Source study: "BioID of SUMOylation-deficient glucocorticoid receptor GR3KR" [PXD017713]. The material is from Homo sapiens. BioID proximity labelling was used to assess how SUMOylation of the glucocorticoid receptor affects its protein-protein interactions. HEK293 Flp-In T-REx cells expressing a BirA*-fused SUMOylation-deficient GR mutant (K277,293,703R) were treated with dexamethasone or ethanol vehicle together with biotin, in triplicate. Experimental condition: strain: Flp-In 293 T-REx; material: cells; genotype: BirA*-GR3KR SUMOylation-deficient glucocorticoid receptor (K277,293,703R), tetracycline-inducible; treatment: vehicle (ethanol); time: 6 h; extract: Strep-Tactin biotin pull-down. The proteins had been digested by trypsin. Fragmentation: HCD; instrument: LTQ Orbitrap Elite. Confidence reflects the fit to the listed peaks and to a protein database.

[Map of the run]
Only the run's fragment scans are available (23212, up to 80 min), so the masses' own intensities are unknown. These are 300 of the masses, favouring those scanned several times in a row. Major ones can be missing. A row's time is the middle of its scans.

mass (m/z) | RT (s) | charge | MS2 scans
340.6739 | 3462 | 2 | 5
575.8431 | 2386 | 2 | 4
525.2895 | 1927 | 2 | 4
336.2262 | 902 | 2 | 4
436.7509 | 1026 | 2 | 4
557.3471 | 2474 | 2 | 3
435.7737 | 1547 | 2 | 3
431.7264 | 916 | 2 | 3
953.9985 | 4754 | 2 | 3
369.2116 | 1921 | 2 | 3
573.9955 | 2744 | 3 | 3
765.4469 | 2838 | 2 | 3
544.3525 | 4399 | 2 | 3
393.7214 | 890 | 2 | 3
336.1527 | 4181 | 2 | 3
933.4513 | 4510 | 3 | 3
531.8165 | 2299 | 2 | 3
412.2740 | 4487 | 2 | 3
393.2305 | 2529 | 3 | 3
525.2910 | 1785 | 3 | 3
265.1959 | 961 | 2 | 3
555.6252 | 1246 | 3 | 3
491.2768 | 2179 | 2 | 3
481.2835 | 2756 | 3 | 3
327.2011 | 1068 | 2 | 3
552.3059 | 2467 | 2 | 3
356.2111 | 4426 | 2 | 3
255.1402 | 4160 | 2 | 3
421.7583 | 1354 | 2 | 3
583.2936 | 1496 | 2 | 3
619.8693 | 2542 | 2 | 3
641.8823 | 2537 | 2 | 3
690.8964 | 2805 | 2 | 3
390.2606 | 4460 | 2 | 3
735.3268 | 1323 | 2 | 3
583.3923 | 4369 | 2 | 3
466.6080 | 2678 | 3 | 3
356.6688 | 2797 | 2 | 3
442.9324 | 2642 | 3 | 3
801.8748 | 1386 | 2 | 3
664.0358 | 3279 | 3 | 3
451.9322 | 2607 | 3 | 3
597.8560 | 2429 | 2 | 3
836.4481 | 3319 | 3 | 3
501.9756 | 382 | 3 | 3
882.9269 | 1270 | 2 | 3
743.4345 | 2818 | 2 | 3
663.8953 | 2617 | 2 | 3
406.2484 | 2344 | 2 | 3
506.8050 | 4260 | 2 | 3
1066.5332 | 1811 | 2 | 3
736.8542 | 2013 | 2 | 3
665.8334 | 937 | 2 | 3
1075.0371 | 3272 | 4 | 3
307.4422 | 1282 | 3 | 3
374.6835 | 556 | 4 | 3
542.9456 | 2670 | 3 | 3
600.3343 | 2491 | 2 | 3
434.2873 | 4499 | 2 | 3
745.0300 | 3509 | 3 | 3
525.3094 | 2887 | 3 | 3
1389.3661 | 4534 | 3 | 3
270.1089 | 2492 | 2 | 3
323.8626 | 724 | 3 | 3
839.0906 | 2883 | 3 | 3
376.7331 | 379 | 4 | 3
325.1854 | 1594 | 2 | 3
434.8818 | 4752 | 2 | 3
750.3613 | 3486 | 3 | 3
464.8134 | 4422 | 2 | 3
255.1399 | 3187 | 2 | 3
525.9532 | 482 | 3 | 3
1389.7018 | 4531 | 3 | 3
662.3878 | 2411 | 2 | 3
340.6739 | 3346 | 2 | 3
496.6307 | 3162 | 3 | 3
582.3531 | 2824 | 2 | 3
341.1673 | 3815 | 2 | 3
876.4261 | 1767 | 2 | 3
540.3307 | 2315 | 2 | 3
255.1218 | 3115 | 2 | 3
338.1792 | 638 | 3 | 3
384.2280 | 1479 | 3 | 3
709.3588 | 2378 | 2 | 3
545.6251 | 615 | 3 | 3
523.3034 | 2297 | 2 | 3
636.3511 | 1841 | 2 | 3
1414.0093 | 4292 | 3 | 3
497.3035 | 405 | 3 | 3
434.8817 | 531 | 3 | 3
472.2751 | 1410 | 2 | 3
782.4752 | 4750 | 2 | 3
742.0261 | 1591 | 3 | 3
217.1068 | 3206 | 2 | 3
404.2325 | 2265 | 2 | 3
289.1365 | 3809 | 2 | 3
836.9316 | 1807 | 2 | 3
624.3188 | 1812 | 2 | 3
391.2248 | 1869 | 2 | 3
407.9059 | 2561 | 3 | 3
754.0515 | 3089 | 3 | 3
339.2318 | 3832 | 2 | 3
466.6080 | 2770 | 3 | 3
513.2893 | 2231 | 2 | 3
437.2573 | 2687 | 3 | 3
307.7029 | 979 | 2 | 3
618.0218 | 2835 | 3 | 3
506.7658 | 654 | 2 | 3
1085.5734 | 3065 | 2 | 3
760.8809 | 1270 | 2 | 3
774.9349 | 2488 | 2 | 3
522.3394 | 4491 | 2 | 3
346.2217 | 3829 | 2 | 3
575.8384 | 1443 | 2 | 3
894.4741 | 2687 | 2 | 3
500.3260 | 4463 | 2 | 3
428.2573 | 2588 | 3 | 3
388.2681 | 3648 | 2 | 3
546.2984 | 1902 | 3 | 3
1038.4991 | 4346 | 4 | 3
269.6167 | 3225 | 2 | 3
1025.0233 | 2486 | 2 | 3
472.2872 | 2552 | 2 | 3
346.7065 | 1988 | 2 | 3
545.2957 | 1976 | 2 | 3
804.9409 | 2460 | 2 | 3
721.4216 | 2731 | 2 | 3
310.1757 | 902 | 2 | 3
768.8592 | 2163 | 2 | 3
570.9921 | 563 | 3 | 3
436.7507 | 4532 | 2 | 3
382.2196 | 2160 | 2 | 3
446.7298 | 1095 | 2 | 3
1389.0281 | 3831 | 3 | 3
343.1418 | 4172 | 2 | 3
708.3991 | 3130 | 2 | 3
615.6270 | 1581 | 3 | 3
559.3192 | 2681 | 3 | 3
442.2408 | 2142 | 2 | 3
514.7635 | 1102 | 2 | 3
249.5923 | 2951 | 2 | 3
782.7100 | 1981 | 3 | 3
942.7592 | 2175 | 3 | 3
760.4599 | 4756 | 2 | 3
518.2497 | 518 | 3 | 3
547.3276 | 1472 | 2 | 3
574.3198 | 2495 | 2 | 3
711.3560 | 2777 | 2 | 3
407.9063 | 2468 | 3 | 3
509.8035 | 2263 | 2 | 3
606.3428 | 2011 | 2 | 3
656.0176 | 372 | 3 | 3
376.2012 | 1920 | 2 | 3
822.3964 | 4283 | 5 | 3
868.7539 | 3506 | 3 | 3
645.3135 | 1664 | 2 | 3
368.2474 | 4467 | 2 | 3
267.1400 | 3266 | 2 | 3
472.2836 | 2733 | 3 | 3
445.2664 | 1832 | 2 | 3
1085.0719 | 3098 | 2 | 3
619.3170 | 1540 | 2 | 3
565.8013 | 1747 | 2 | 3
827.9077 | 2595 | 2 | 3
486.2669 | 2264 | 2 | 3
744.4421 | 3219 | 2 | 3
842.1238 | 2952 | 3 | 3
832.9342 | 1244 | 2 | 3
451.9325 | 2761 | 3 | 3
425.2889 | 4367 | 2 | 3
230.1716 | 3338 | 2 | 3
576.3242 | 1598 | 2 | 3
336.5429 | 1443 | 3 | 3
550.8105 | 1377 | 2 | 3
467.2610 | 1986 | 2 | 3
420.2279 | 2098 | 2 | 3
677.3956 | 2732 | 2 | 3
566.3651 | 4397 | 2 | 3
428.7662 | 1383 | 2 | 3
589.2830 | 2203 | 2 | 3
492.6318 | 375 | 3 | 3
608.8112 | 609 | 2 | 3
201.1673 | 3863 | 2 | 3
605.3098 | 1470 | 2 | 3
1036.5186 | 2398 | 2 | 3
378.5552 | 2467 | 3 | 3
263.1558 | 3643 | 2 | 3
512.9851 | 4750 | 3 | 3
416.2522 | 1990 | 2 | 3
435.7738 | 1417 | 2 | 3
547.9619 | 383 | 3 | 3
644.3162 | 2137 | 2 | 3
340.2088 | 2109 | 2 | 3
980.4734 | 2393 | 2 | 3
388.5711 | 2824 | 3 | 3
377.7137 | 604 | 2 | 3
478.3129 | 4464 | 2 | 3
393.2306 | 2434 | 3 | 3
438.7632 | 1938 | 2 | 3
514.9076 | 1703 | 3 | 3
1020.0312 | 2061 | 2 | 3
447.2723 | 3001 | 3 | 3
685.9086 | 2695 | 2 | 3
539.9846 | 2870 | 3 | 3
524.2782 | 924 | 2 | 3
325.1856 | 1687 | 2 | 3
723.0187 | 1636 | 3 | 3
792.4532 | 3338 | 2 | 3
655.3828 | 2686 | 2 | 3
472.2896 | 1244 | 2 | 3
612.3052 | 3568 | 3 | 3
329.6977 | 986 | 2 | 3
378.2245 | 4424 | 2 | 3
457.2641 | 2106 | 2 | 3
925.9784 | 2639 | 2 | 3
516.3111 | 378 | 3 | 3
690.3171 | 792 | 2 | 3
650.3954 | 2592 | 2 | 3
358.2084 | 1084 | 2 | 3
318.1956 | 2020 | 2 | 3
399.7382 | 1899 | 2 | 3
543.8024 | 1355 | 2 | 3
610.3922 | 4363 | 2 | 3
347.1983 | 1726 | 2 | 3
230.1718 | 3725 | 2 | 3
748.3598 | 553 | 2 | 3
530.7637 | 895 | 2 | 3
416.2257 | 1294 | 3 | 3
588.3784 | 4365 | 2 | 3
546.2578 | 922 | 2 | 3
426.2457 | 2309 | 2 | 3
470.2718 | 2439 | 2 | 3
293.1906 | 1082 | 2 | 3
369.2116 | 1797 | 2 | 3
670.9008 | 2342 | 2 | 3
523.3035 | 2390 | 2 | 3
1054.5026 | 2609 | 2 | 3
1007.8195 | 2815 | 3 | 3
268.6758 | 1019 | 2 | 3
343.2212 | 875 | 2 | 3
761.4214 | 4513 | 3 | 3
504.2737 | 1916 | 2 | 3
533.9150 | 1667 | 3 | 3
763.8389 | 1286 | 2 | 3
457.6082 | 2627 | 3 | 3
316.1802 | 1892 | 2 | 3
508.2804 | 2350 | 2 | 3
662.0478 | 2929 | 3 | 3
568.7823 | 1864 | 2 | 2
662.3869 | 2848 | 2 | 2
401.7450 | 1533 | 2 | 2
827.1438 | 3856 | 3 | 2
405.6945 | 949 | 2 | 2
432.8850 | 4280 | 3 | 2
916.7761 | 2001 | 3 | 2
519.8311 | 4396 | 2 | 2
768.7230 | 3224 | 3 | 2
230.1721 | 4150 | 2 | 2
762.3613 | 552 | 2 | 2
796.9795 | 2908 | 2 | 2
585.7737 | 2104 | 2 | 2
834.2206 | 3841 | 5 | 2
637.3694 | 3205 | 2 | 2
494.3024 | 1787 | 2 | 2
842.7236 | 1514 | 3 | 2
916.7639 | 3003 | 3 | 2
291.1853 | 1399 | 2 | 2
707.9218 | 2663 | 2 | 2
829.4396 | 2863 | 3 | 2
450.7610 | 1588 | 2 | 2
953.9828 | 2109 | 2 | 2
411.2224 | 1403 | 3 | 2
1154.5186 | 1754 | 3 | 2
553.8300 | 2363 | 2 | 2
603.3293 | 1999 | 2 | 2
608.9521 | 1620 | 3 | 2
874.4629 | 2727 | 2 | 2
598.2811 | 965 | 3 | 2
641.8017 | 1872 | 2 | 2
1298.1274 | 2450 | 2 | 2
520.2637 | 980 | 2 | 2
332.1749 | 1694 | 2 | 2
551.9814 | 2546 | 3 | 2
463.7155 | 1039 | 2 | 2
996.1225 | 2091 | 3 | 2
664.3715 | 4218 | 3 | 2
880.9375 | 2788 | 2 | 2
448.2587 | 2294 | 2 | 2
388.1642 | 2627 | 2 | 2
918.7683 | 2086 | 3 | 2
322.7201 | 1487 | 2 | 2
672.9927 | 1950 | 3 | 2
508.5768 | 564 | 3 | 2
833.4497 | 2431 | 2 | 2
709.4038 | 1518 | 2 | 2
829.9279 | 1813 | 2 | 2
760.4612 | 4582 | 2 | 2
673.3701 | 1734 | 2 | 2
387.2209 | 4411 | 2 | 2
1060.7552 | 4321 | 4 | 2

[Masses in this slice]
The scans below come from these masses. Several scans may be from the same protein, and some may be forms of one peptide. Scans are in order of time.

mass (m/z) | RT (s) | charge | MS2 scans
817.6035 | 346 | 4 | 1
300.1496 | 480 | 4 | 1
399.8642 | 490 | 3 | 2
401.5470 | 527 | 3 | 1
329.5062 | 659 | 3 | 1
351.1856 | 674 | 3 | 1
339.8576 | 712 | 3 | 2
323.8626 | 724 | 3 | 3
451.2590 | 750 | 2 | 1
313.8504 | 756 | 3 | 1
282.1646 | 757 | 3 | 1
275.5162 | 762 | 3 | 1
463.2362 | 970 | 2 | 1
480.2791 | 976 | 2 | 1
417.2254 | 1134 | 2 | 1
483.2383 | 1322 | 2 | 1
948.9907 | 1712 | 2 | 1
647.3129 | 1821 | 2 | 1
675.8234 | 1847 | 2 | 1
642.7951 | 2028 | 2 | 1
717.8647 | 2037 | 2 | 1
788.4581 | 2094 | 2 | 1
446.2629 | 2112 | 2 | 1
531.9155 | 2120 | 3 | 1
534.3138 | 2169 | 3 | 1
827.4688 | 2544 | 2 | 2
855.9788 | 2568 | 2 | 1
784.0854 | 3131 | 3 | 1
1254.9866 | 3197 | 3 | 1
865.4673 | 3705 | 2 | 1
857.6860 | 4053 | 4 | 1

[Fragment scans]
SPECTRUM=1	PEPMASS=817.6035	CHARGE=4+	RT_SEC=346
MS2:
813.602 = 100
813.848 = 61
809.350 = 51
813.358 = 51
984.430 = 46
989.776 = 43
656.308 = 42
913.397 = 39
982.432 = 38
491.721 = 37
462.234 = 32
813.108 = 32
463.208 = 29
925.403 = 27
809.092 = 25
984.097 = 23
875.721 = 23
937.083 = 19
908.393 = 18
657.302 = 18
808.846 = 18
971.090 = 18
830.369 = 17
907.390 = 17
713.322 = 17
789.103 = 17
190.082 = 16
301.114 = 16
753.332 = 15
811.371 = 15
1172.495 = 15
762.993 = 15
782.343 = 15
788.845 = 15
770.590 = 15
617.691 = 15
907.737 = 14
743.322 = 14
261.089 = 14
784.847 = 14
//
Peak assignments: y6 at 462.234, y8 +GH at 656.308, y11 +PGD at 925.403, y11(2+) at 463.208, y12 +G at 982.432, y12(2+) at 491.721, y18(2+) at 713.322, y33(3+) at 913.397, y34(3+) +A at 937.083, y36(3+) +GT at 989.776, y38(4+) +GQ at 788.845, b3 +DGQ at 301.114, b35(3+) at 984.097, y9-H2O at 753.332, y11-H2O at 907.390, y11-NH3 at 908.393, prec-H2O(4+) at 813.108, prec-NH3(4+) at 813.358, y38(4+)+i at 789.103, prec-NH3(4+)+i at 813.602, prec-NH3(4+)+2i at 813.848, b35(3+)+i at 984.430
Peptide call: DGQGTAGGH[Carbamidomethyl]GSGGGQRPGGGHGSGGGQGPGDGHGSGGGK [15%]; DGQGTAGGHGSGGGQRPGGGH[Carbamidomethyl]GSGGGQGPGDGHGSGGGK [15%]; something unlisted [70%]
Localization is not certain.
Source protein: Insulin receptor substrate 4 (IRS4, O14654), if the peptide is right

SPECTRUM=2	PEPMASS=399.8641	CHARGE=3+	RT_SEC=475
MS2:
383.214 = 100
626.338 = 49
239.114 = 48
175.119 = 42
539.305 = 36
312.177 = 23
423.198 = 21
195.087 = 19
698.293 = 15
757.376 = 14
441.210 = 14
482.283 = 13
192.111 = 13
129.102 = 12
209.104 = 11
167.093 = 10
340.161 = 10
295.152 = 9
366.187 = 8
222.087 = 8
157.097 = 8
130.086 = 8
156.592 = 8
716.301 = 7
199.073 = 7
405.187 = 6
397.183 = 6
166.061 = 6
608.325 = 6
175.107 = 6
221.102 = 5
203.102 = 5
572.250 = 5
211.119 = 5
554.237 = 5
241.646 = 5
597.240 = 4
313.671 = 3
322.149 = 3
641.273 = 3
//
Peak assignments: y1 +R at 175.119, y2 +H at 312.177, y2(2+) at 156.592, y3 +A at 383.214, y3(2+) at 192.111, y4 +V at 482.283, y4(2+) at 241.646, y5 +G at 539.305, y6 +S at 626.338, y6(2+) at 313.671, y7 +M at 757.376, b2 +TH at 239.114, b3 +T at 340.161, b4 +T at 441.210, b5 +M at 572.250, b7 +SG at 716.301, y2-NH3 at 295.152, y3-NH3 at 366.187, y6-H2O at 608.325, b2-H2O at 221.102, b3-H2O at 322.149, b4-H2O at 423.198, b5-H2O at 554.237, b6-H2O at 641.273, b7-H2O at 698.293, a2 at 211.119, internal GV-CO at 129.102, internal GV at 157.097, internal TT-CO at 175.107, internal TT at 203.102, internal AH at 209.104
Peptide call: THTTMSGVAHR [99%]
Source protein: Propionyl-CoA carboxylase beta chain, mitochondrial (PCCB, P05166)

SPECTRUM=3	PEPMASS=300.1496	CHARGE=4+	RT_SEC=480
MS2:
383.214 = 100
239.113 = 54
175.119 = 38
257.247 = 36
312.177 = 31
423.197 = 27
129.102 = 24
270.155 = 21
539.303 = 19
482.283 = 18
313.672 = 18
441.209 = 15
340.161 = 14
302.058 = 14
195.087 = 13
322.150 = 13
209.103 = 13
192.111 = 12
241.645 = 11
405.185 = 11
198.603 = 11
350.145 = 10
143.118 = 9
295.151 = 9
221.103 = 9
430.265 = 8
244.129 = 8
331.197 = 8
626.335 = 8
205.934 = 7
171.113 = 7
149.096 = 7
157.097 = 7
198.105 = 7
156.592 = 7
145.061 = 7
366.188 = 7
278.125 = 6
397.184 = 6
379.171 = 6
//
Same neutral mass as scan 2, at another charge and at about the same time. Shared peaks include scan 2's y2(2+), y3, y3(2+), y4, y4(2+), y5, y6 and y6(2+).
Peak assignments: y1 +R at 175.119, y2 +H at 312.177, y2(2+) at 156.592, y3 +A at 383.214, y3(2+) at 192.111, y4 +V at 482.283, y4(2+) at 241.645, y5 +G at 539.303, y5(2+) at 270.155, y6 +S at 626.335, y6(2+) at 313.672, b2 +TH at 239.113, b3 +T at 340.161, b4 +T at 441.209, y2-NH3 at 295.151, b2-H2O at 221.103, b3-H2O at 322.150, b4-H2O at 423.197, internal GV-CO at 129.102, internal VA-CO at 143.118, internal SG at 145.061, internal GV at 157.097, internal VA at 171.113, internal AH at 209.103, internal SGV at 244.129
Peptide call: THTTMSGVAHR [99%]
Source protein: Propionyl-CoA carboxylase beta chain, mitochondrial (PCCB, P05166)

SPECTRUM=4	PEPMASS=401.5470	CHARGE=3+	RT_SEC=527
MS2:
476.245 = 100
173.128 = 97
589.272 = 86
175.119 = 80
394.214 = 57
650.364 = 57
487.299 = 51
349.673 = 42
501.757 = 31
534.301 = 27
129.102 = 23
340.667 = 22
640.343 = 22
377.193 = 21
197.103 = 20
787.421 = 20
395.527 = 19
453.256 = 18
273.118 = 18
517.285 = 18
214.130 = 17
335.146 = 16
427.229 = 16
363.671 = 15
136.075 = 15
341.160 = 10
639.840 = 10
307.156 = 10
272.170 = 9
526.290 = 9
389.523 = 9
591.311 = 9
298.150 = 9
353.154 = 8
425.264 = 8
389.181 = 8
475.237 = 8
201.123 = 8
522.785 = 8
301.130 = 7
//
Peak assignments: y1 +R at 175.119, y2 +P at 272.170, y4 +SK at 487.299, y5 +Y at 650.364, y6 +H at 787.421, y6(2+) at 394.214, y8(2+) +SQ at 501.757, b2 +SI at 201.123, a2 at 173.128, internal HY at 301.130, internal SQH-H2O at 335.146, internal SQH at 353.154, imm(Y) at 136.075
Peptide call: SISQHYSKPR [99%]
Source protein: RNA polymerase II-associated factor 1 homolog (PAF1, Q8N7H5)

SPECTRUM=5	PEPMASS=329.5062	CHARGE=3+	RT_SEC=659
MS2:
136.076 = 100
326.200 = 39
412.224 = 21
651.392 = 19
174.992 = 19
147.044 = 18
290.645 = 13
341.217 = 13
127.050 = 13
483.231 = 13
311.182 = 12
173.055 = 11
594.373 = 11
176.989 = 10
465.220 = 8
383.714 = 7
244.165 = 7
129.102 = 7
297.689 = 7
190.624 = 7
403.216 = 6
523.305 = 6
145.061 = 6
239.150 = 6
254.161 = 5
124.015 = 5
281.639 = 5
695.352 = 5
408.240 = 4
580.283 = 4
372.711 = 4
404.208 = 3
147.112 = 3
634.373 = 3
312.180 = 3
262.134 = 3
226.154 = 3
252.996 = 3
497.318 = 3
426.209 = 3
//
Peak assignments: y1 +K at 147.112, y2 +P at 244.165, y3 +P at 341.217, y4 +R at 497.318, y5 +P at 594.373, y5(2+) at 297.689, y6 +G at 651.392, y6(2+) at 326.200, y7(2+) +D at 383.714, y8(2+) +G at 412.224, y1-H2O at 129.102, y2-H2O at 226.154, y8-H2O(2+) at 403.216, internal GD-CO at 145.061, internal GD at 173.055, internal PR at 254.161, internal GPR at 311.182, internal DGPR at 426.209, imm(Y) at 136.076
Peptide call: YGDGPRPPK [99%]
Source protein: ATP-dependent RNA helicase A (DHX9, Q08211)

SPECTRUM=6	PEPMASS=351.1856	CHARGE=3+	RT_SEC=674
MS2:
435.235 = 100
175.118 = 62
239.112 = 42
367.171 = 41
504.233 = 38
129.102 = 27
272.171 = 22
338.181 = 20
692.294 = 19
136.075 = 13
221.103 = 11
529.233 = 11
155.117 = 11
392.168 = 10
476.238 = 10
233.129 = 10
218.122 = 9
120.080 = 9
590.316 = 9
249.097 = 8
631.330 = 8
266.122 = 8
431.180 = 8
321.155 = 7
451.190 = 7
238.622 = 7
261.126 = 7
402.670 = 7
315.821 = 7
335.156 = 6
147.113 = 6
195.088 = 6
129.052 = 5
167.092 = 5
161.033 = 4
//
Peak assignments: y1 +R at 175.118, y2 +Y at 338.181, y3 +P at 435.235, y3(2+) at 218.122, b2 +TH at 239.112, b3 +Q at 367.171, b4 +H at 504.233, y2-NH3 at 321.155, b2-H2O at 221.103, a4 at 476.238, internal HQ at 266.122, imm(Y) at 136.075
Peptide call: THQHIPYR [99%]
Source protein: Casein kinase I isoform delta (CSNK1D, P48730) (or a close relative)

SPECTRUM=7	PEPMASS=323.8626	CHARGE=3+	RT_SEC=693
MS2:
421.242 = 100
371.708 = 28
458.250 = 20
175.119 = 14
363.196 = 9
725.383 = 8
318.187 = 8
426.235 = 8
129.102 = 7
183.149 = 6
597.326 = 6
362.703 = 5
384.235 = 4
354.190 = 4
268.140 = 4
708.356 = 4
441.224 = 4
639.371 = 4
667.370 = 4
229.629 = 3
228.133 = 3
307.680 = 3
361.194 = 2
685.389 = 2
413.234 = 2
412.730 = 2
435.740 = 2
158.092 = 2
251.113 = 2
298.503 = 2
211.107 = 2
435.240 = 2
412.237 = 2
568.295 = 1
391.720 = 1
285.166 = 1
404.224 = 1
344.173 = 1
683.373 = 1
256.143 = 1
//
Peak assignments: y1 +R at 175.119, y2 +W at 361.194, y3 +P at 458.250, y3(2+) at 229.629, y4(2+) +R at 307.680, y5(2+) +Q at 371.708, y6(2+) +V at 421.242, y1-NH3 at 158.092, y2-NH3 at 344.173, y3-NH3 at 441.224, y4-NH3 at 597.326, y5-NH3 at 725.383, y5-NH3(2+) at 363.196, y6-NH3(2+) at 412.730, prec-NH3(3+) at 318.187, internal VQ at 228.133, internal QR at 285.166, internal VQR at 384.235, internal QRPW at 568.295
Peptide call: KVQRPWR [99%]
Source protein: Propionyl-CoA carboxylase beta chain, mitochondrial (PCCB, P05166)

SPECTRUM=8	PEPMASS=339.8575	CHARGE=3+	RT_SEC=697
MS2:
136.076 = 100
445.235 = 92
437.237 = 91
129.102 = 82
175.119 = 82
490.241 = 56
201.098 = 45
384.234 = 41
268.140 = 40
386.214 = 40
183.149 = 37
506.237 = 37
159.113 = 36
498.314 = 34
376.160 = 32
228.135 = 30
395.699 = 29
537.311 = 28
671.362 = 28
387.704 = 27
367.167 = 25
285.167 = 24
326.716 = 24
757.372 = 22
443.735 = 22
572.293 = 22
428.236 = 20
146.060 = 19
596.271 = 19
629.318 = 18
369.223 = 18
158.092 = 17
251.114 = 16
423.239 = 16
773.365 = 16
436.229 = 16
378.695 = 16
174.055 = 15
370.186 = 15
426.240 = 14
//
Peak assignments: y7(2+) at 445.235, b2(2+) +KK at 129.102, b6(2+) at 387.704, b7(2+) +P at 436.229, b6-NH3 at 757.372, b6-H2O(2+) at 378.695
Peptide call: KKHENHPK [60%]; KHRNTFSK [5%]; something unlisted [35%]
The fragments do not clearly separate these candidates.
Source protein: Nucleobindin-2 (NUCB2, P80303), if the peptide is right

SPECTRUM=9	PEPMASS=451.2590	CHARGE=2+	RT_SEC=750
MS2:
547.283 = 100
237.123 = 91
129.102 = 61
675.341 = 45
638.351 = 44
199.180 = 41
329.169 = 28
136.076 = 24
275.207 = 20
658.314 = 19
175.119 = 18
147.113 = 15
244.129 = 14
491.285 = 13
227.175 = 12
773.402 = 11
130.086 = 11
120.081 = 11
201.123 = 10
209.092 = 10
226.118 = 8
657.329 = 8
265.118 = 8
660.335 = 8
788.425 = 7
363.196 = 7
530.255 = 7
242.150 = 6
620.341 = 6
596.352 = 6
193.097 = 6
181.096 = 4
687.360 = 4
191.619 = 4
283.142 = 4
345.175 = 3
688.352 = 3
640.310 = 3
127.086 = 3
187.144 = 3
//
Peak assignments: y1 +R at 175.119, y3 +ST at 363.196, y5 +PS at 547.283, y6 +Q at 675.341, y7 +I at 788.425, b2 +II at 227.175, y5-NH3 at 530.255, y6-H2O at 657.329, y6-NH3 at 658.314, y6-H2O(2+) at 329.169, a2 at 199.180, internal QP at 226.118, internal IQ at 242.150
Peptide call: IIQPSSTR [99%]
Source protein: Propionyl-CoA carboxylase beta chain, mitochondrial (PCCB, P05166)

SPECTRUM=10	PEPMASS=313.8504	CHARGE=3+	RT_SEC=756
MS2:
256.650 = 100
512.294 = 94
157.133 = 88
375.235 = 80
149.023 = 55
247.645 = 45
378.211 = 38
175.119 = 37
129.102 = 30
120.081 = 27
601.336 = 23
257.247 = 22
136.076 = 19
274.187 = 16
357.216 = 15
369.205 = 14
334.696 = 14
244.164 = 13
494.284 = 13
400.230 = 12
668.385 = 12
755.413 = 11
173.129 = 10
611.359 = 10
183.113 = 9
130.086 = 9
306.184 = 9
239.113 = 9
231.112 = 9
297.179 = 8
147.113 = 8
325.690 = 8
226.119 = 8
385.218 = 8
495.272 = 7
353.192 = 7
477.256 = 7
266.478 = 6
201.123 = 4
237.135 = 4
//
Peak assignments: y1 +R at 175.119, y2 +V at 274.187, y3 +T at 375.235, y4 +H at 512.294, y4(2+) at 256.650, y5 +V at 611.359, y5(2+) at 306.184, y6 +G at 668.385, y6(2+) at 334.696, y7 +S at 755.413, y7(2+) at 378.211, y4-H2O at 494.284, y4-NH3 at 495.272, y4-H2O(2+) at 247.645, y5-H2O(2+) at 297.179, y6-H2O(2+) at 325.690, y7-H2O(2+) at 369.205, a2 at 157.133, a3 at 244.164, internal IS-CO at 173.129, internal IS-H2O at 183.113, internal IS at 201.123, internal VH at 237.135, internal HT at 239.113, internal ISGV at 357.216
Peptide call: AISGVHTVR [99%]
Source protein: Eukaryotic translation initiation factor 2 subunit 3B (EIF2S3B, Q2VIR3) (or a close relative)

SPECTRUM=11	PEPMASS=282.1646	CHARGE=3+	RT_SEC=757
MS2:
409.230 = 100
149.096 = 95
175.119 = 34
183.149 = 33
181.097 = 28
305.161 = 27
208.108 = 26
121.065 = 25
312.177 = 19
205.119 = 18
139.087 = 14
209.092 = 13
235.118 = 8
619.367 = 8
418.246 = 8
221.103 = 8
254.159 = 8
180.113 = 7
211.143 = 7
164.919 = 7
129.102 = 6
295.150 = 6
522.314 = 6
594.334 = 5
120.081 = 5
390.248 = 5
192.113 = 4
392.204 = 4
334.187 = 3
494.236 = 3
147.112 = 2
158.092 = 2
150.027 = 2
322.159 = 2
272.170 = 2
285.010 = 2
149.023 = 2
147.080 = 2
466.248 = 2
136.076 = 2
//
Peak assignments: y1 +R at 175.119, y2 +H at 312.177, y3 +P at 409.230, y3(2+) at 205.119, y4 +L at 522.314, y5 +P at 619.367, y1-NH3 at 158.092, y2-NH3 at 295.150, y3-NH3 at 392.204, b2-H2O at 208.108, b2-NH3 at 209.092, b3-H2O at 305.161, b4-H2O at 418.246, internal PL-CO at 183.149, internal PL at 211.143, internal PH at 235.118
Peptide call: QPPLPHR [99%]
Source protein: KH domain-containing, RNA-binding, signal transduction-associated protein 1 (KHDRBS1, Q07666)

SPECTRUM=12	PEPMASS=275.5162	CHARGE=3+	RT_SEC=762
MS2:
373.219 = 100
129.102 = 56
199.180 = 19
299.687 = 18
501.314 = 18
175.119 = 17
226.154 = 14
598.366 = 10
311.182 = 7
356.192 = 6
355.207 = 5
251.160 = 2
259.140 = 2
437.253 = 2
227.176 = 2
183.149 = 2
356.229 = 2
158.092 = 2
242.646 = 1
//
Peak assignments: y1 +R at 175.119, y3 +PT at 373.219, y4 +K at 501.314, y4(2+) at 251.160, y5 +P at 598.366, y5(2+) at 299.687, y6(2+) +L at 356.229, b2 +IL at 227.176, y1-NH3 at 158.092, y2-NH3 at 259.140, y3-H2O at 355.207, y3-NH3 at 356.192, y4-NH3(2+) at 242.646, a2 at 199.180, internal PK at 226.154
Peptide call: ILPKPTR [99%]
Source protein: Small ribosomal subunit protein eS7 (RPS7, P62081)

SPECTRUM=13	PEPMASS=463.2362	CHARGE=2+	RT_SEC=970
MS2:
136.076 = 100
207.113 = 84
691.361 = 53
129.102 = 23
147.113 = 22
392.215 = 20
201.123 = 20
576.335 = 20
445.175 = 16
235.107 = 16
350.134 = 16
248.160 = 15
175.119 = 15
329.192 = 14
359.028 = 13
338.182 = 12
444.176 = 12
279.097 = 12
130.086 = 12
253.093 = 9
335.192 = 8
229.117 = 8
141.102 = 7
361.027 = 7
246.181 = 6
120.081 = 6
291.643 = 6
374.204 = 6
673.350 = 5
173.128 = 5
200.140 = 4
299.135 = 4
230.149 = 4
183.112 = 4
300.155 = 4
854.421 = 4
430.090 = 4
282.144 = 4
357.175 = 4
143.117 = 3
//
Peak assignments: y1 +K at 147.113, y2 +T at 248.160, y3 +S at 335.192, y4 +G at 392.215, y6 +IA at 576.335, y7 +D at 691.361, y8 +Y at 854.421, b2 +AY at 235.107, b3 +D at 350.134, y1-H2O at 129.102, y1-NH3 at 130.086, y2-H2O at 230.149, y4-H2O at 374.204, y7-H2O at 673.350, a2 at 207.113, internal DI-CO at 201.123, internal DI at 229.117, internal YD at 279.097, internal DIA at 300.155, internal DIAG at 357.175, imm(Y) at 136.076
Peptide call: AYDIAGSTK [99%]
Source protein: DNA topoisomerase 2-alpha (TOP2A, P11388)

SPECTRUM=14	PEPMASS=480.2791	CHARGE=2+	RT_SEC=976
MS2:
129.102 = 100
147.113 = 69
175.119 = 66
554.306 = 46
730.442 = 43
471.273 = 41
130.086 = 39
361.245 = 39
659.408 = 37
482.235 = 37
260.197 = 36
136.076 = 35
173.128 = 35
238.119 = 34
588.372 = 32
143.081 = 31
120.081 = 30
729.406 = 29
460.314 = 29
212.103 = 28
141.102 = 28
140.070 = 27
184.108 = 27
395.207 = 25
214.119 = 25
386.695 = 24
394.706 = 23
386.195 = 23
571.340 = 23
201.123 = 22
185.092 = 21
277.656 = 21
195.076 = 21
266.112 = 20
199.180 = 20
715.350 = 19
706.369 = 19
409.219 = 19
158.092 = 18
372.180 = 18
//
Peak assignments: y1 +K at 147.113, y2 +L at 260.197, y3 +T at 361.245, y4 +V at 460.314, y5 +Q at 588.372, y6 +A at 659.408, y7 +A at 730.442, y1-H2O at 129.102, y1-NH3 at 130.086, y5-NH3 at 571.340, b2-H2O at 212.103, b5-H2O at 482.235, prec-H2O(2+) at 471.273
Peptide call: QTAAQVTLK [99%]
Source protein: Core histone macro-H2A.2 (MACROH2A2, Q9P0M6)

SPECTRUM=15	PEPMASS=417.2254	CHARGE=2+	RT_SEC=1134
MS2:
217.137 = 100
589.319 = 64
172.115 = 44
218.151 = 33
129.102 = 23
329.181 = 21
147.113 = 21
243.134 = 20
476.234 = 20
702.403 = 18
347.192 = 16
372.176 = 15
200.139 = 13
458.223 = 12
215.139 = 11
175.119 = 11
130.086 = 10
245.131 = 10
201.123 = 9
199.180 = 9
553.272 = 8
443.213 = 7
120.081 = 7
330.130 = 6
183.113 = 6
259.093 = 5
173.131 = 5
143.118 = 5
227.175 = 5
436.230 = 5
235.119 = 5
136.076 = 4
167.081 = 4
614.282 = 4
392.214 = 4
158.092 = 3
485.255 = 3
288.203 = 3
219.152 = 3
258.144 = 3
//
Peak assignments: y1 +K at 147.113, y2 +A at 218.151, y3 +E at 347.192, y4 +E at 476.234, y5 +I at 589.319, y6 +I at 702.403, b2 +MI at 245.131, y1-H2O at 129.102, y1-NH3 at 130.086, y2-H2O at 200.139, y2-NH3 at 201.123, y3-H2O at 329.181, y4-H2O at 458.223, a2 at 217.137, internal II-CO at 199.180, internal IE-CO at 215.139, internal II at 227.175, internal IE at 243.134, internal EE at 259.093, internal EEA at 330.130, internal IEE at 372.176, internal IEEA at 443.213, y2+i at 219.152
Peptide call: MIIEEAK [99%]
Source protein: T-complex protein 1 subunit epsilon (CCT5, P48643) (or a close relative)

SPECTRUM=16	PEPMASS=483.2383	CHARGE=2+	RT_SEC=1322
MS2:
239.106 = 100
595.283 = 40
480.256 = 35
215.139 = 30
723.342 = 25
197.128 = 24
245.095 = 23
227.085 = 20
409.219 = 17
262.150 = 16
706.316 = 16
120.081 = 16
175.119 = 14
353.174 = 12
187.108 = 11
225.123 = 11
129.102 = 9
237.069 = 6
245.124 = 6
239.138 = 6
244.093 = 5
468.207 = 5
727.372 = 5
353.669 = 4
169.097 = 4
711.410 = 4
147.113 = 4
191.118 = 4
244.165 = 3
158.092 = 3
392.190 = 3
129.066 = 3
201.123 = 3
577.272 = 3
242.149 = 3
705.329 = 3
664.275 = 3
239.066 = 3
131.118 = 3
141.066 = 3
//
Peak assignments: y1 +R at 175.119, y2 +S at 262.150, y3 +F at 409.219, y4 +A at 480.256, y5 +D at 595.283, y6 +Q at 723.342, y1-NH3 at 158.092, y2-NH3 at 245.124, y3-NH3 at 392.190, y5-H2O at 577.272, y6-H2O at 705.329, y6-NH3 at 706.316, b2-H2O at 225.123, b4-H2O at 468.207, a2 at 215.139, internal LQ at 242.149, internal QD at 244.093, imm(F) at 120.081
Peptide call: ELQDAFSR [99%]
Source protein: Probable rRNA-processing protein EBP2 (EBNA1BP2, Q99848)

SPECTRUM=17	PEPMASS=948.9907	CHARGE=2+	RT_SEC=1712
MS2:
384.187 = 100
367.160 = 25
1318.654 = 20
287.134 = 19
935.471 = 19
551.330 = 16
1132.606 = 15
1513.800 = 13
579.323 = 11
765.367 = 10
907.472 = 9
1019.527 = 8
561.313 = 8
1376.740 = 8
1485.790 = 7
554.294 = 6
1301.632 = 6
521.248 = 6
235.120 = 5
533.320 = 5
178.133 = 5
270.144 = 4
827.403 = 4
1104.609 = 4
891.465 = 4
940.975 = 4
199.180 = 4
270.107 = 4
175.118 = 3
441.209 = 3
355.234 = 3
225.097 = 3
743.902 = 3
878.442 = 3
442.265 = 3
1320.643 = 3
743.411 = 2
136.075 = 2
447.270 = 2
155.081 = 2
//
Peak assignments: y3 +PGN at 287.134, y4 +P at 384.187, y5 +H at 521.248, y7 +PF at 765.367, y8 +L at 878.442, y12 at 1318.654, b3 +ILQ at 355.234, b4 +S at 442.265, b5 +H at 579.323, b8 +PSQ at 891.465, b9 +Q at 1019.527, b10 +L at 1132.606, b12 +PF at 1376.740, b13 +H at 1513.800, y3-NH3 at 270.107, y4-NH3 at 367.160, y12-NH3 at 1301.632, b5-H2O at 561.313, a2 at 199.180, a5 at 551.330, a10 at 1104.609, a13 at 1485.790, internal PG at 155.081, internal SH at 225.097, internal HP at 235.120, internal PSQQ at 441.209, internal PSQQL at 554.294
Peptide call: ILQSHPSQQLPFHPPGN [99%]
Source protein: Isoform 9 of Ataxin-2-like protein (ATXN2L, Q8WWM7-9)

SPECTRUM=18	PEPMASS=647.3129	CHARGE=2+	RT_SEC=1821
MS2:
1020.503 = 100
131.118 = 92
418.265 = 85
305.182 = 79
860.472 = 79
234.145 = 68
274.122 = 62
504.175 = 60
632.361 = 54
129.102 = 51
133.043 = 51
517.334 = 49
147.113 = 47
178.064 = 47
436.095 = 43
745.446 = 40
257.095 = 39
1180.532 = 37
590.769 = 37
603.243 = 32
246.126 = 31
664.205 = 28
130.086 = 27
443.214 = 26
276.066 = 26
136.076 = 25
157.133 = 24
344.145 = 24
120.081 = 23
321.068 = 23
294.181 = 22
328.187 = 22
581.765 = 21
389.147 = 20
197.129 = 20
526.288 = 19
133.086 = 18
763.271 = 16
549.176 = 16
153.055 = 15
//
Peak assignments: y1 +K at 147.113, y2 +S at 234.145, y3 +A at 305.182, y4 +L at 418.265, y5 +V at 517.334, y6 +D at 632.361, y7 +L at 745.446, y8 +D at 860.472, y9 +C[Carbamidomethyl] at 1020.503, y10 +C[Carbamidomethyl] at 1180.532, y10(2+) at 590.769, b2 +IC[Carbamidomethyl] at 274.122, b4 +C[Carbamidomethyl]D at 549.176, y1-H2O at 129.102, y1-NH3 at 130.086, y10-H2O(2+) at 581.765, a2 at 246.126, internal C[Carbamidomethyl]D at 276.066, internal C[Carbamidomethyl]C[Carbamidomethyl] at 321.068, internal LDV at 328.187, internal DLD at 344.145, internal C[Carbamidomethyl]DL at 389.147, internal C[Carbamidomethyl]C[Carbamidomethyl]D at 436.095, internal DLDV at 443.214, internal C[Carbamidomethyl]DLD at 504.175, imm(C(cam)) at 133.043
Peptide call: IC[Carbamidomethyl]C[Carbamidomethyl]DLDVLASK [99%]
Source protein: Propionyl-CoA carboxylase beta chain, mitochondrial (PCCB, P05166)

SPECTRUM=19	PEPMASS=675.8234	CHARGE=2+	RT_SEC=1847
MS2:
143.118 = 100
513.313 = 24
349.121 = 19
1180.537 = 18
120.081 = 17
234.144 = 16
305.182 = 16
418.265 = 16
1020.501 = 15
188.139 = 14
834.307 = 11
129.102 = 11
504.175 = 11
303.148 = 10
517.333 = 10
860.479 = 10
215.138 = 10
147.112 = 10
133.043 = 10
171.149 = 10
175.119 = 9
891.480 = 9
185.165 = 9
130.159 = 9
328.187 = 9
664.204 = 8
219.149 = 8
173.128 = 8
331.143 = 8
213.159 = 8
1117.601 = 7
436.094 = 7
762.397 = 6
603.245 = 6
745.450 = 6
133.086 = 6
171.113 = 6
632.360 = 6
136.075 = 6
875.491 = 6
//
Relative to scan 18, the neutral mass is about 57.02 Da heavier. Shared peaks include that scan's y3, y4, y5, y6, y7, y8, y9 and y10. Moved by the same mass: that scan's b2 to 331.143.
Peak assignments: y1 +K at 147.112, y2 +S at 234.144, y3 +A at 305.182, y4 +L at 418.265, y5 +V at 517.333, y6 +D at 632.360, y7 +L at 745.450, y8 +D at 860.479, y9 +C[Carbamidomethyl] at 1020.501, y10 +C[Carbamidomethyl] at 1180.537, b1 +[Carbamidomethyl]-I at 171.113, b2 +C[Carbamidomethyl] at 331.143, b6 at 834.307, y1-H2O at 129.102, a1 at 143.118, a2 at 303.148, internal VL-CO at 185.165, internal VL at 213.159, internal LDV at 328.187, internal C[Carbamidomethyl]C[Carbamidomethyl]D at 436.094, internal C[Carbamidomethyl]DLD at 504.175, imm(C(cam)) at 133.043
Peptide call: [Carbamidomethyl]-IC[Carbamidomethyl]C[Carbamidomethyl]DLDVLASK [85%]; something unlisted [15%]
Source protein: Propionyl-CoA carboxylase beta chain, mitochondrial (PCCB, P05166)

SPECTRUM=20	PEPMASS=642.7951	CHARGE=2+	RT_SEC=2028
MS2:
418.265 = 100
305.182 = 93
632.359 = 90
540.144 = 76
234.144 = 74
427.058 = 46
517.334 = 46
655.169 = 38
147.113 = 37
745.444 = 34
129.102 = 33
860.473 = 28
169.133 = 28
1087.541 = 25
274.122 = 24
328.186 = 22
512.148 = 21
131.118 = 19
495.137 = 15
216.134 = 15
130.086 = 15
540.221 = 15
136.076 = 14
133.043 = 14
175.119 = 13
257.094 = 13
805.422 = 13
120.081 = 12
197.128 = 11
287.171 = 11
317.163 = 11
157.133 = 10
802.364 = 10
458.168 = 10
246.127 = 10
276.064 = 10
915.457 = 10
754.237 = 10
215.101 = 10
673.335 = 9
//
Relative to scan 18, the neutral mass is about 9.04 Da lighter. Recurring here: scan 18's y1, y2, y3, y4, y5, y6, y7 and y8. Shifted by that mass: scan 18's b4 to 540.144.
Peak assignments: y1 +K at 147.113, y2 +S at 234.144, y3 +A at 305.182, y4 +L at 418.265, y5 +V at 517.334, y6 +D at 632.359, y7 +L at 745.444, y8 +D at 860.473, b4 at 540.144, y1-H2O at 129.102, y1-NH3 at 130.086, y2-H2O at 216.134, y3-H2O at 287.171, a4 at 512.148, internal DV at 215.101, internal C[Carbamidomethyl]D at 276.064, internal LDV at 328.186, internal C[Trioxidation]C[Carbamidomethyl]D at 427.058, imm(C(cam)) at 133.043
Peptide call: IC[Trioxidation]C[Carbamidomethyl]DLDVLASK [75%]; IC[Carbamidomethyl]C[Trioxidation]DLDVLASK [15%]
These differ by one swap of neighbours.
Source protein: Propionyl-CoA carboxylase beta chain, mitochondrial (PCCB, P05166)

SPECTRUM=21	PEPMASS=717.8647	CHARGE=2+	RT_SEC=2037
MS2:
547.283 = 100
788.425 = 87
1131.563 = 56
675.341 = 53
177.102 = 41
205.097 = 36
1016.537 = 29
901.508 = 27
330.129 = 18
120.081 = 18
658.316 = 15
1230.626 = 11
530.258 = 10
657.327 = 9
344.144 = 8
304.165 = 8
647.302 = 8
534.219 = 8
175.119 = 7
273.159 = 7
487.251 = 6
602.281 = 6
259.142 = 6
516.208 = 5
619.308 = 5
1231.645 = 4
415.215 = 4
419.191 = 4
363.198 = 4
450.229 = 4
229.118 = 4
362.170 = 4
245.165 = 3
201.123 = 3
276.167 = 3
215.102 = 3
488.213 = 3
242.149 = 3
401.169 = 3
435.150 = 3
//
Compared with scan 9, the neutral mass is about 533.21 Da heavier. Shared peaks include scan 9's y1, y3, y5, y6 and y7.
Peak assignments: y1 +R at 175.119, y2 +T at 276.167, y3 +S at 363.198, y4 +S at 450.229, y5 +P at 547.283, y6 +Q at 675.341, y7 +I at 788.425, y8 +I at 901.508, y9 +D at 1016.537, y10 +D at 1131.563, y11 +V at 1230.626, b2 +GF at 205.097, b3 +V at 304.165, b4 +D at 419.191, b5 +D at 534.219, b6 +I at 647.302, y2-NH3 at 259.142, y5-NH3 at 530.258, y6-H2O at 657.327, y6-NH3 at 658.316, b5-H2O at 516.208, a2 at 177.102, a6 at 619.308, internal DI-CO at 201.123, internal VD at 215.102, internal DI at 229.118, internal IQ at 242.149, internal VDD at 330.129, internal DDI at 344.144, internal FVD at 362.170, imm(F) at 120.081
Peptide call: GFVDDIIQPSSTR [99%]
Source protein: Propionyl-CoA carboxylase beta chain, mitochondrial (PCCB, P05166)

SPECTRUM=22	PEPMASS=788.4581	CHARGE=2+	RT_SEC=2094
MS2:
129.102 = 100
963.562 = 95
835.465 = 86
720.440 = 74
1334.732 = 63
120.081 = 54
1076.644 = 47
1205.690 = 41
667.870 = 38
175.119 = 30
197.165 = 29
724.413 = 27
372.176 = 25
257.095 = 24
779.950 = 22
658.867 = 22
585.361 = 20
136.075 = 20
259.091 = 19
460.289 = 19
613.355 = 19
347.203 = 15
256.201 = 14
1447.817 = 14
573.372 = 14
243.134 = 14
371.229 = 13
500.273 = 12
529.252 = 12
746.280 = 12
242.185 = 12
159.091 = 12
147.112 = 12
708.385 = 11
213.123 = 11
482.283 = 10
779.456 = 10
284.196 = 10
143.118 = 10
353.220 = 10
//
Peak assignments: y1 +R at 175.119, y3 +TA at 347.203, y4 +L at 460.289, y5 +L at 573.372, y6 +F at 720.440, y7 +D at 835.465, y8 +K at 963.562, y8(2+) at 482.283, y9 +I at 1076.644, y10 +E at 1205.690, y11 +E at 1334.732, y11(2+) at 667.870, y12 +I at 1447.817, y12(2+) at 724.413, b2 +KI at 242.185, b3 +E at 371.229, b4 +E at 500.273, b5 +I at 613.355, y11-H2O(2+) at 658.867, b3-H2O at 353.220, a5 at 585.361, prec-H2O(2+) at 779.456, prec-NH3(2+) at 779.950, internal IE at 243.134, internal EE at 259.091, internal IEE at 372.176, imm(F) at 120.081
Peptide call: KIEEIKDFLLTAR [99%]
Source protein: Large ribosomal subunit protein eL38 (RPL38, P63173)

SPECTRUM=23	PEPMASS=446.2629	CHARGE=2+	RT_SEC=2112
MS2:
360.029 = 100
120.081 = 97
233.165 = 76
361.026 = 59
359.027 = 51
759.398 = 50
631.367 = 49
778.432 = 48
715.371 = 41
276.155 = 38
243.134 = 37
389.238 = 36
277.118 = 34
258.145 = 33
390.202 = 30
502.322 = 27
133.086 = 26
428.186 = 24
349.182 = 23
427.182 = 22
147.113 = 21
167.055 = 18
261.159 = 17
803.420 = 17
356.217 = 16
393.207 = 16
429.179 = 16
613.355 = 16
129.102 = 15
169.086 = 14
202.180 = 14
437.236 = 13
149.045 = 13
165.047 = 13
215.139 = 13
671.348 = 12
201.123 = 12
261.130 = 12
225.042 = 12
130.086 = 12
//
Peak assignments: y1 +K at 147.113, y2 +E at 276.155, y3 +L at 389.238, y4 +L at 502.322, y5 +E at 631.367, y6 +F at 778.432, b2 +LF at 261.159, b3 +E at 390.202, y1-H2O at 129.102, y1-NH3 at 130.086, y2-H2O at 258.145, y5-H2O at 613.355, a2 at 233.165, internal EL-CO at 215.139, internal EL at 243.134, internal FE at 277.118, internal ELL at 356.217, imm(F) at 120.081
Peptide call: LFELLEK [70%]; IFEILEK [30%]
The sequence fits with Ile and with Leu.
Source protein: SWI/SNF-related matrix-associated actin-dependent regulator of chromatin subfamily A member 5 (SMARCA5, O60264) (or a close relative)

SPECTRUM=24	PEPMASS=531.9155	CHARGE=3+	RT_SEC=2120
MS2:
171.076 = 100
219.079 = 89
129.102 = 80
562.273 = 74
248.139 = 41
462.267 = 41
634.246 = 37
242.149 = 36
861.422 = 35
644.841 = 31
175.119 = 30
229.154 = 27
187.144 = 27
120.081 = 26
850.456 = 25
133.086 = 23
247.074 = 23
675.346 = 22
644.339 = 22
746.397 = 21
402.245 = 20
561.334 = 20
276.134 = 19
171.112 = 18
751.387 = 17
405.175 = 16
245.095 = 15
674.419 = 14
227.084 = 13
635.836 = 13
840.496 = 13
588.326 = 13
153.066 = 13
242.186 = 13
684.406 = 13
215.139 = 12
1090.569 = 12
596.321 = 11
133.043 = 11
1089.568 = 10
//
Peak assignments: y1 +R at 175.119, y3 +NL at 402.245, y4 +C[Carbamidomethyl] at 562.273, y6 +AL at 746.397, y7 +D at 861.422, b2 +[Carbamidomethyl]-AF at 276.134, b3 +E at 405.175, b5 +ND at 634.246, a2 at 248.139, imm(F) at 120.081, imm(C(cam)) at 133.043
Peptide call: [Carbamidomethyl]-AFENDVDALC[Carbamidomethyl]NLR [70%]; something unlisted [30%]
Source protein: Propionyl-CoA carboxylase beta chain, mitochondrial (PCCB, P05166), if the peptide is right

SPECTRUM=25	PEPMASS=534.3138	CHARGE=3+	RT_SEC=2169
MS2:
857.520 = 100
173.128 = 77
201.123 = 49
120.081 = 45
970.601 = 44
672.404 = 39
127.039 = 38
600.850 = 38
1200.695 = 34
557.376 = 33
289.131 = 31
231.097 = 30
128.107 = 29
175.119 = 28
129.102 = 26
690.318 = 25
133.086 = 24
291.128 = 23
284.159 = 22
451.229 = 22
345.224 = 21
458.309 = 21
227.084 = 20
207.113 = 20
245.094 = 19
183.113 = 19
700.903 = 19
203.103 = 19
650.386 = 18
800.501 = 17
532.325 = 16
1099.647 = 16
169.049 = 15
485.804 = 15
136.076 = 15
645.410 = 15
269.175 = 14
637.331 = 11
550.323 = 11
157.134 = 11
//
Peak assignments: y1 +R at 175.119, y3 +GL at 345.224, y4 +I at 458.309, y5 +V at 557.376, y6 +D at 672.404, y7 +K at 800.501, y8 +G at 857.520, y9 +I at 970.601, y9(2+) at 485.804, y10 +E at 1099.647, y10(2+) at 550.323, y11 +T at 1200.695, y11(2+) at 600.850, y12(2+) +V at 650.386, y13(2+) +T at 700.903, b2 +VT at 201.123, b2-H2O at 183.113, b3-H2O at 284.159, a2 at 173.128, internal TT at 203.103, internal TE at 231.097
Peptide call: VTTVTEIGKDVIGLR [99%]
Source protein: Coatomer subunit alpha (COPA, P53621)

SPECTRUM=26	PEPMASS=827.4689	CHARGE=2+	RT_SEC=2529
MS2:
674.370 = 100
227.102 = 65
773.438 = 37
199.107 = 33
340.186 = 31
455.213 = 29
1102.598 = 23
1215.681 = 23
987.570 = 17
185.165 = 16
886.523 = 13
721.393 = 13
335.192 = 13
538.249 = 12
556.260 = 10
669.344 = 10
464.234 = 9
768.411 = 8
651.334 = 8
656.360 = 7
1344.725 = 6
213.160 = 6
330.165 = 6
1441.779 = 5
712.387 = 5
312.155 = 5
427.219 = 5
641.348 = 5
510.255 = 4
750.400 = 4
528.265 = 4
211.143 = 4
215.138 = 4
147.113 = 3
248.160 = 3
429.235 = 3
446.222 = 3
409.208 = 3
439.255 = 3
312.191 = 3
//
Peak assignments: y1 +K at 147.113, y2 +T at 248.160, y3 +S at 335.192, y4 +E at 464.234, y6 +PL at 674.370, y7 +V at 773.438, y8 +I at 886.523, y9 +T at 987.570, y10 +D at 1102.598, y11 +L at 1215.681, y12 +E at 1344.725, y13 +P at 1441.779, y13(2+) at 721.393, b2 +LV at 213.160, b4 +PE at 439.255, b7 +LDT at 768.411, y4-H2O at 446.222, y6-H2O at 656.360, y13-H2O(2+) at 712.387, b7-H2O at 750.400, a2 at 185.165, internal PE-CO at 199.107, internal PL at 211.143, internal TI at 215.138, internal PE at 227.102, internal LDT-H2O at 312.155, internal LDT at 330.165, internal PEL at 340.186, internal PLES at 427.219, internal DTIV at 429.235, internal PELD at 455.213, internal PLEST at 528.265, internal PELDT at 556.260, internal PELDTI at 669.344
Peptide call: LVPELDTIVPLESTK [99%]
Source protein: Propionyl-CoA carboxylase beta chain, mitochondrial (PCCB, P05166)

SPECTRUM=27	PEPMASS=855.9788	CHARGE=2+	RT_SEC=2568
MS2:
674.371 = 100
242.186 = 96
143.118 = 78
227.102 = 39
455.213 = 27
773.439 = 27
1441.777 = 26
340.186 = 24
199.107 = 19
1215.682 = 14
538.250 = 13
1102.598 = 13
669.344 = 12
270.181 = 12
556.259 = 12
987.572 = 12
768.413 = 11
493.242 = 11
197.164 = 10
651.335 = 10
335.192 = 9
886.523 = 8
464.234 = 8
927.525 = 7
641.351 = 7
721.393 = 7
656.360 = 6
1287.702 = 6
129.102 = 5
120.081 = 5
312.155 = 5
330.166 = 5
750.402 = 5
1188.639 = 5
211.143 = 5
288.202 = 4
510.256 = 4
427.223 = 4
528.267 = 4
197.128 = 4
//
Against scan 26, the neutral mass is about 57.02 Da heavier. Shared peaks include scan 26's y6, y7, y8, y9, y10, y11, y13 and y13(2+). Moved by the same mass: scan 26's b2 to 270.181.
Peak assignments: y3 +STK at 335.192, y4 +E at 464.234, y6 +PL at 674.371, y7 +V at 773.439, y8 +I at 886.523, y9 +T at 987.572, y10 +D at 1102.598, y11 +L at 1215.682, y13 +PE at 1441.777, y13(2+) at 721.393, b2 +[Carbamidomethyl]-LV at 270.181, y1-H2O at 129.102, y6-H2O at 656.360, a1 at 143.118, a2 at 242.186, internal VP at 197.128, internal PE-CO at 199.107, internal PL at 211.143, internal PE at 227.102, internal LDT-H2O at 312.155, internal LDT at 330.166, internal PEL at 340.186, internal PELD at 455.213, internal PLEST at 528.267, internal PELDT at 556.259, internal PELDTI at 669.344
Peptide call: [Carbamidomethyl]-LVPELDTIVPLESTK [70%]; something unlisted [30%]
Source protein: Propionyl-CoA carboxylase beta chain, mitochondrial (PCCB, P05166), if the peptide is right

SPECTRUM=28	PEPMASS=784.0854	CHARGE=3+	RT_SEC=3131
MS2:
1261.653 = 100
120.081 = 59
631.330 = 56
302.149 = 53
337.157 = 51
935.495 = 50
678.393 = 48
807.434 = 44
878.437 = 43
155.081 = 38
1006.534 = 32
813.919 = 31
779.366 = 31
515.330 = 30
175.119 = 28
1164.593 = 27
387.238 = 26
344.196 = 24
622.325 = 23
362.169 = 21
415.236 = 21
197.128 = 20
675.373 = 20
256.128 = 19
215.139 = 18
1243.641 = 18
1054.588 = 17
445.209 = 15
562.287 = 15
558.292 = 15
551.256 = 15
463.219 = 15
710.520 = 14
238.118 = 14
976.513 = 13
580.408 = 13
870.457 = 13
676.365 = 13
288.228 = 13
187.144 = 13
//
Peak assignments: y1 +R at 175.119, y5 at 515.330, y6 +Y at 678.393, y7 +E at 807.434, y8 +Q at 935.495, y9 +A at 1006.534, y11 +GT at 1164.593, y12 +P at 1261.653, y12(2+) at 631.330, b2 +IT at 215.139, b6 at 675.373, b9 +PGF at 976.513, y12-H2O at 1243.641, y12-H2O(2+) at 622.325, b2-H2O at 197.128, b3-H2O at 344.196, b5-H2O at 558.292, a2 at 187.144, internal PG at 155.081, internal PGT-H2O at 238.118, internal PGT at 256.128, internal PGF at 302.149, internal FVD at 362.169, internal PGFL at 415.236, internal TFVD at 463.219, imm(F) at 120.081
Peptide call: ITFVDVPGFLPGTAQEYGGIIR [99%]
Source protein: Propionyl-CoA carboxylase beta chain, mitochondrial (PCCB, P05166)

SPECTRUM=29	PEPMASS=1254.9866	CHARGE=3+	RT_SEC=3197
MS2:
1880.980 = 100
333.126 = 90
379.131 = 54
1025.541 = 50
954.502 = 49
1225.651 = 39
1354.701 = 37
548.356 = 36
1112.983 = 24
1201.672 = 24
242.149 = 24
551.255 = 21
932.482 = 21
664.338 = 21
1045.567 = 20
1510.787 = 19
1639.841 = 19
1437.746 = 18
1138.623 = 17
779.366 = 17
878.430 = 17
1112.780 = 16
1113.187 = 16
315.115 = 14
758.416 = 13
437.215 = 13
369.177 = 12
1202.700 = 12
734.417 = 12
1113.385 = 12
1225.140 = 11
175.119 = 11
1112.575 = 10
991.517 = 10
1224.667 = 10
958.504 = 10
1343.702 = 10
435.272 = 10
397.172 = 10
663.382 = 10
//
Peak assignments: y1 +R at 175.119, b19 at 1880.980, b19-NH3(2+) at 932.482
Peptide call: NLSPGAVESDVRGITGVDLFGTTDAVVKHVLEGHDR picked at isotope +2 [50%]; something unlisted [50%]
Source protein: Coatomer subunit alpha (COPA, P53621), if the peptide is right

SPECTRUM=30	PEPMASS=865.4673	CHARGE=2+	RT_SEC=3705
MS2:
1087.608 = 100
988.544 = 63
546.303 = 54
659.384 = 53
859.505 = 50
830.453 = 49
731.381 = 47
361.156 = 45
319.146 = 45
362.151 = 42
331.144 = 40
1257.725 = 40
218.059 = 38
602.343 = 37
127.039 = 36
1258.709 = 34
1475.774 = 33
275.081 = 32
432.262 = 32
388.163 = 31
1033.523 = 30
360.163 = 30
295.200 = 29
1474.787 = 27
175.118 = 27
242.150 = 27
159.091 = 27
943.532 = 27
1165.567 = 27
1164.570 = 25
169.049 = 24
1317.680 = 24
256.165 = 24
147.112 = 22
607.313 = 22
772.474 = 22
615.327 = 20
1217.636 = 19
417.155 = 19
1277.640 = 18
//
Peak assignments: y1 +K at 147.112, y3 +WV at 432.262, y4 +N at 546.303, y5 +L at 659.384, y6 +I at 772.474, y7 +S at 859.505, y8 +E at 988.544, y9 +V at 1087.608, y11 +GI at 1257.725, y13 +GC[Carbamidomethyl] at 1474.787, b3 +AAI at 256.165, internal GC[Carbamidomethyl]G at 275.081, internal IGC[Carbamidomethyl] at 331.144, internal IGC[Carbamidomethyl]G at 388.163, imm(W) at 159.091
Peptide call: AAIGC[Carbamidomethyl]GIVESILNWVK [99%]
Source protein: DNA topoisomerase 2-alpha (TOP2A, P11388)
Further peaks fit a co-eluting peptide: LQVEHPVTEMITGTDLVEWQLR, 3+, precursor 865.45. Ions: y1 at 175.118, b2 at 242.150, y4 at 602.343, y5 at 731.381, y6 at 830.453, y7 at 943.532, b9 at 1033.523, b10 at 1164.570, y11 at 1317.680

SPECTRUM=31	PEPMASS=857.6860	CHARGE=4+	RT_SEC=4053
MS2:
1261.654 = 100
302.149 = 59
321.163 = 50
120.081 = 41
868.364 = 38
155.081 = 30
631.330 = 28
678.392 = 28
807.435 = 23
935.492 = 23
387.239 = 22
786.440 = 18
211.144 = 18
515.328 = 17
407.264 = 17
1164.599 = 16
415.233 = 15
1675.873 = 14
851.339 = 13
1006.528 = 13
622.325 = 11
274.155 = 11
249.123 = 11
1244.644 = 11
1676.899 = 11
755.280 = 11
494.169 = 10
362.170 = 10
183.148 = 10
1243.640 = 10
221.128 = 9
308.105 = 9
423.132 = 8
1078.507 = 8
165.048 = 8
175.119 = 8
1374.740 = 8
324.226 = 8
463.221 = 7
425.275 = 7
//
Compared with scan 28, the neutral mass is about 1077.48 Da heavier. Shared peaks include scan 28's y5, y6, y7, y8, y9, y11, y12 and y12(2+).
Peak assignments: y1 +R at 175.119, y5 at 515.328, y6 +Y at 678.392, y7 +E at 807.435, y8 +Q at 935.492, y9 +A at 1006.528, y11 +GT at 1164.599, y12 +P at 1261.654, y12(2+) at 631.330, y13 +L at 1374.740, y16 +PGF at 1675.873, b2 +FC[Carbamidomethyl] at 308.105, b3 +D at 423.132, b4 +A at 494.169, b6 +FN at 755.280, b7 +I at 868.364, b9 +PL at 1078.507, y12-H2O at 1243.640, y12-H2O(2+) at 622.325, b7-NH3 at 851.339, internal PG at 155.081, internal IP-CO at 183.148, internal IP at 211.144, internal TF-CO at 221.128, internal TF at 249.123, internal PGF at 302.149, internal IPL at 324.226, internal FVD at 362.170, internal PGFL at 415.233, internal PLIT at 425.275, internal TFVD at 463.221, imm(F) at 120.081, y12-H2O+i at 1244.644
Peptide call: FC[Carbamidomethyl]DAFNIPLITFVDVPGFLPGTAQEYGGIIR [99%]
Source protein: Propionyl-CoA carboxylase beta chain, mitochondrial (PCCB, P05166)

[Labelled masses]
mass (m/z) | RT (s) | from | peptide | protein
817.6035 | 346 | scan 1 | DGQGTAGGH[Carbamidomethyl]GSGGGQRPGGGHGSGGGQGPGDGHGSGGGK (only a guess) | IRS4, if the peptide is right
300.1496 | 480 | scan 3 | THTTMSGVAHR | PCCB
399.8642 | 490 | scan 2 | THTTMSGVAHR | PCCB
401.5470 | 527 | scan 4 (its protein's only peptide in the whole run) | SISQHYSKPR | PAF1 (rests on one peptide)
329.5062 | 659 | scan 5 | YGDGPRPPK | DHX9
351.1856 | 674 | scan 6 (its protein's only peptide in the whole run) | THQHIPYR | CSNK1D (or a close relative) (rests on one peptide)
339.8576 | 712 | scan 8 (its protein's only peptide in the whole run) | KKHENHPK (uncertain) | NUCB2, if the peptide is right (rests on one peptide)
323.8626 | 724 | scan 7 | KVQRPWR | PCCB
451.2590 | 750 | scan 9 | IIQPSSTR | PCCB
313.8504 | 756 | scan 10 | AISGVHTVR | EIF2S3B (or a close relative)
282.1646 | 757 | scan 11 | QPPLPHR | KHDRBS1
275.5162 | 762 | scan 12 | ILPKPTR | RPS7
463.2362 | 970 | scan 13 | AYDIAGSTK | TOP2A
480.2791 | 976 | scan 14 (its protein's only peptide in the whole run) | QTAAQVTLK | MACROH2A2 (rests on one peptide)
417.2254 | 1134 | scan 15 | MIIEEAK | CCT5 (or a close relative)
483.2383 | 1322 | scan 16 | ELQDAFSR | EBNA1BP2
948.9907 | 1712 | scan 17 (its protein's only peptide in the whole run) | ILQSHPSQQLPFHPPGN | ATXN2L (rests on one peptide)
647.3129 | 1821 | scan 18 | IC[Carbamidomethyl]C[Carbamidomethyl]DLDVLASK | PCCB
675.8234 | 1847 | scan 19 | [Carbamidomethyl]-IC[Carbamidomethyl]C[Carbamidomethyl]DLDVLASK | PCCB
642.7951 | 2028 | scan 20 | IC[Trioxidation]C[Carbamidomethyl]DLDVLASK (uncertain) | PCCB
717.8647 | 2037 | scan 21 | GFVDDIIQPSSTR | PCCB
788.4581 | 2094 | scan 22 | KIEEIKDFLLTAR | RPL38
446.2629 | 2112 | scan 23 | LFELLEK (I or L uncertain) | SMARCA5 (or a close relative)
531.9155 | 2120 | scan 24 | [Carbamidomethyl]-AFENDVDALC[Carbamidomethyl]NLR (uncertain) | PCCB, if the peptide is right
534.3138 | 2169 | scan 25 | VTTVTEIGKDVIGLR | COPA
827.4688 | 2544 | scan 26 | LVPELDTIVPLESTK | PCCB
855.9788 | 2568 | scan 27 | [Carbamidomethyl]-LVPELDTIVPLESTK (uncertain) | PCCB, if the peptide is right
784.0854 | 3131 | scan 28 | ITFVDVPGFLPGTAQEYGGIIR | PCCB
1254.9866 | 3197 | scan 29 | NLSPGAVESDVRGITGVDLFGTTDAVVKHVLEGHDR picked at isotope +2 (uncertain) | COPA, if the peptide is right
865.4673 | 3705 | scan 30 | AAIGC[Carbamidomethyl]GIVESILNWVK | TOP2A
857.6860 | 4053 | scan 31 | FC[Carbamidomethyl]DAFNIPLITFVDVPGFLPGTAQEYGGIIR | PCCB

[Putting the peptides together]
- Scans 2, 3, 7, 9, 18, 19, 20, 21, 26, 28 and 31: 8 peptides of Propionyl-CoA carboxylase beta chain, mitochondrial (PCCB, P05166). These scans cover residues 249-259, 298-312, 380-410, 500-512 and 515-532 of its 539 residues. Scans 24 and 27 may belong here too.
- Scans 13 and 30: 2 peptides of DNA topoisomerase 2-alpha (TOP2A, P11388). These scans cover residues 243-251 and 401-416 of its 1531 residues.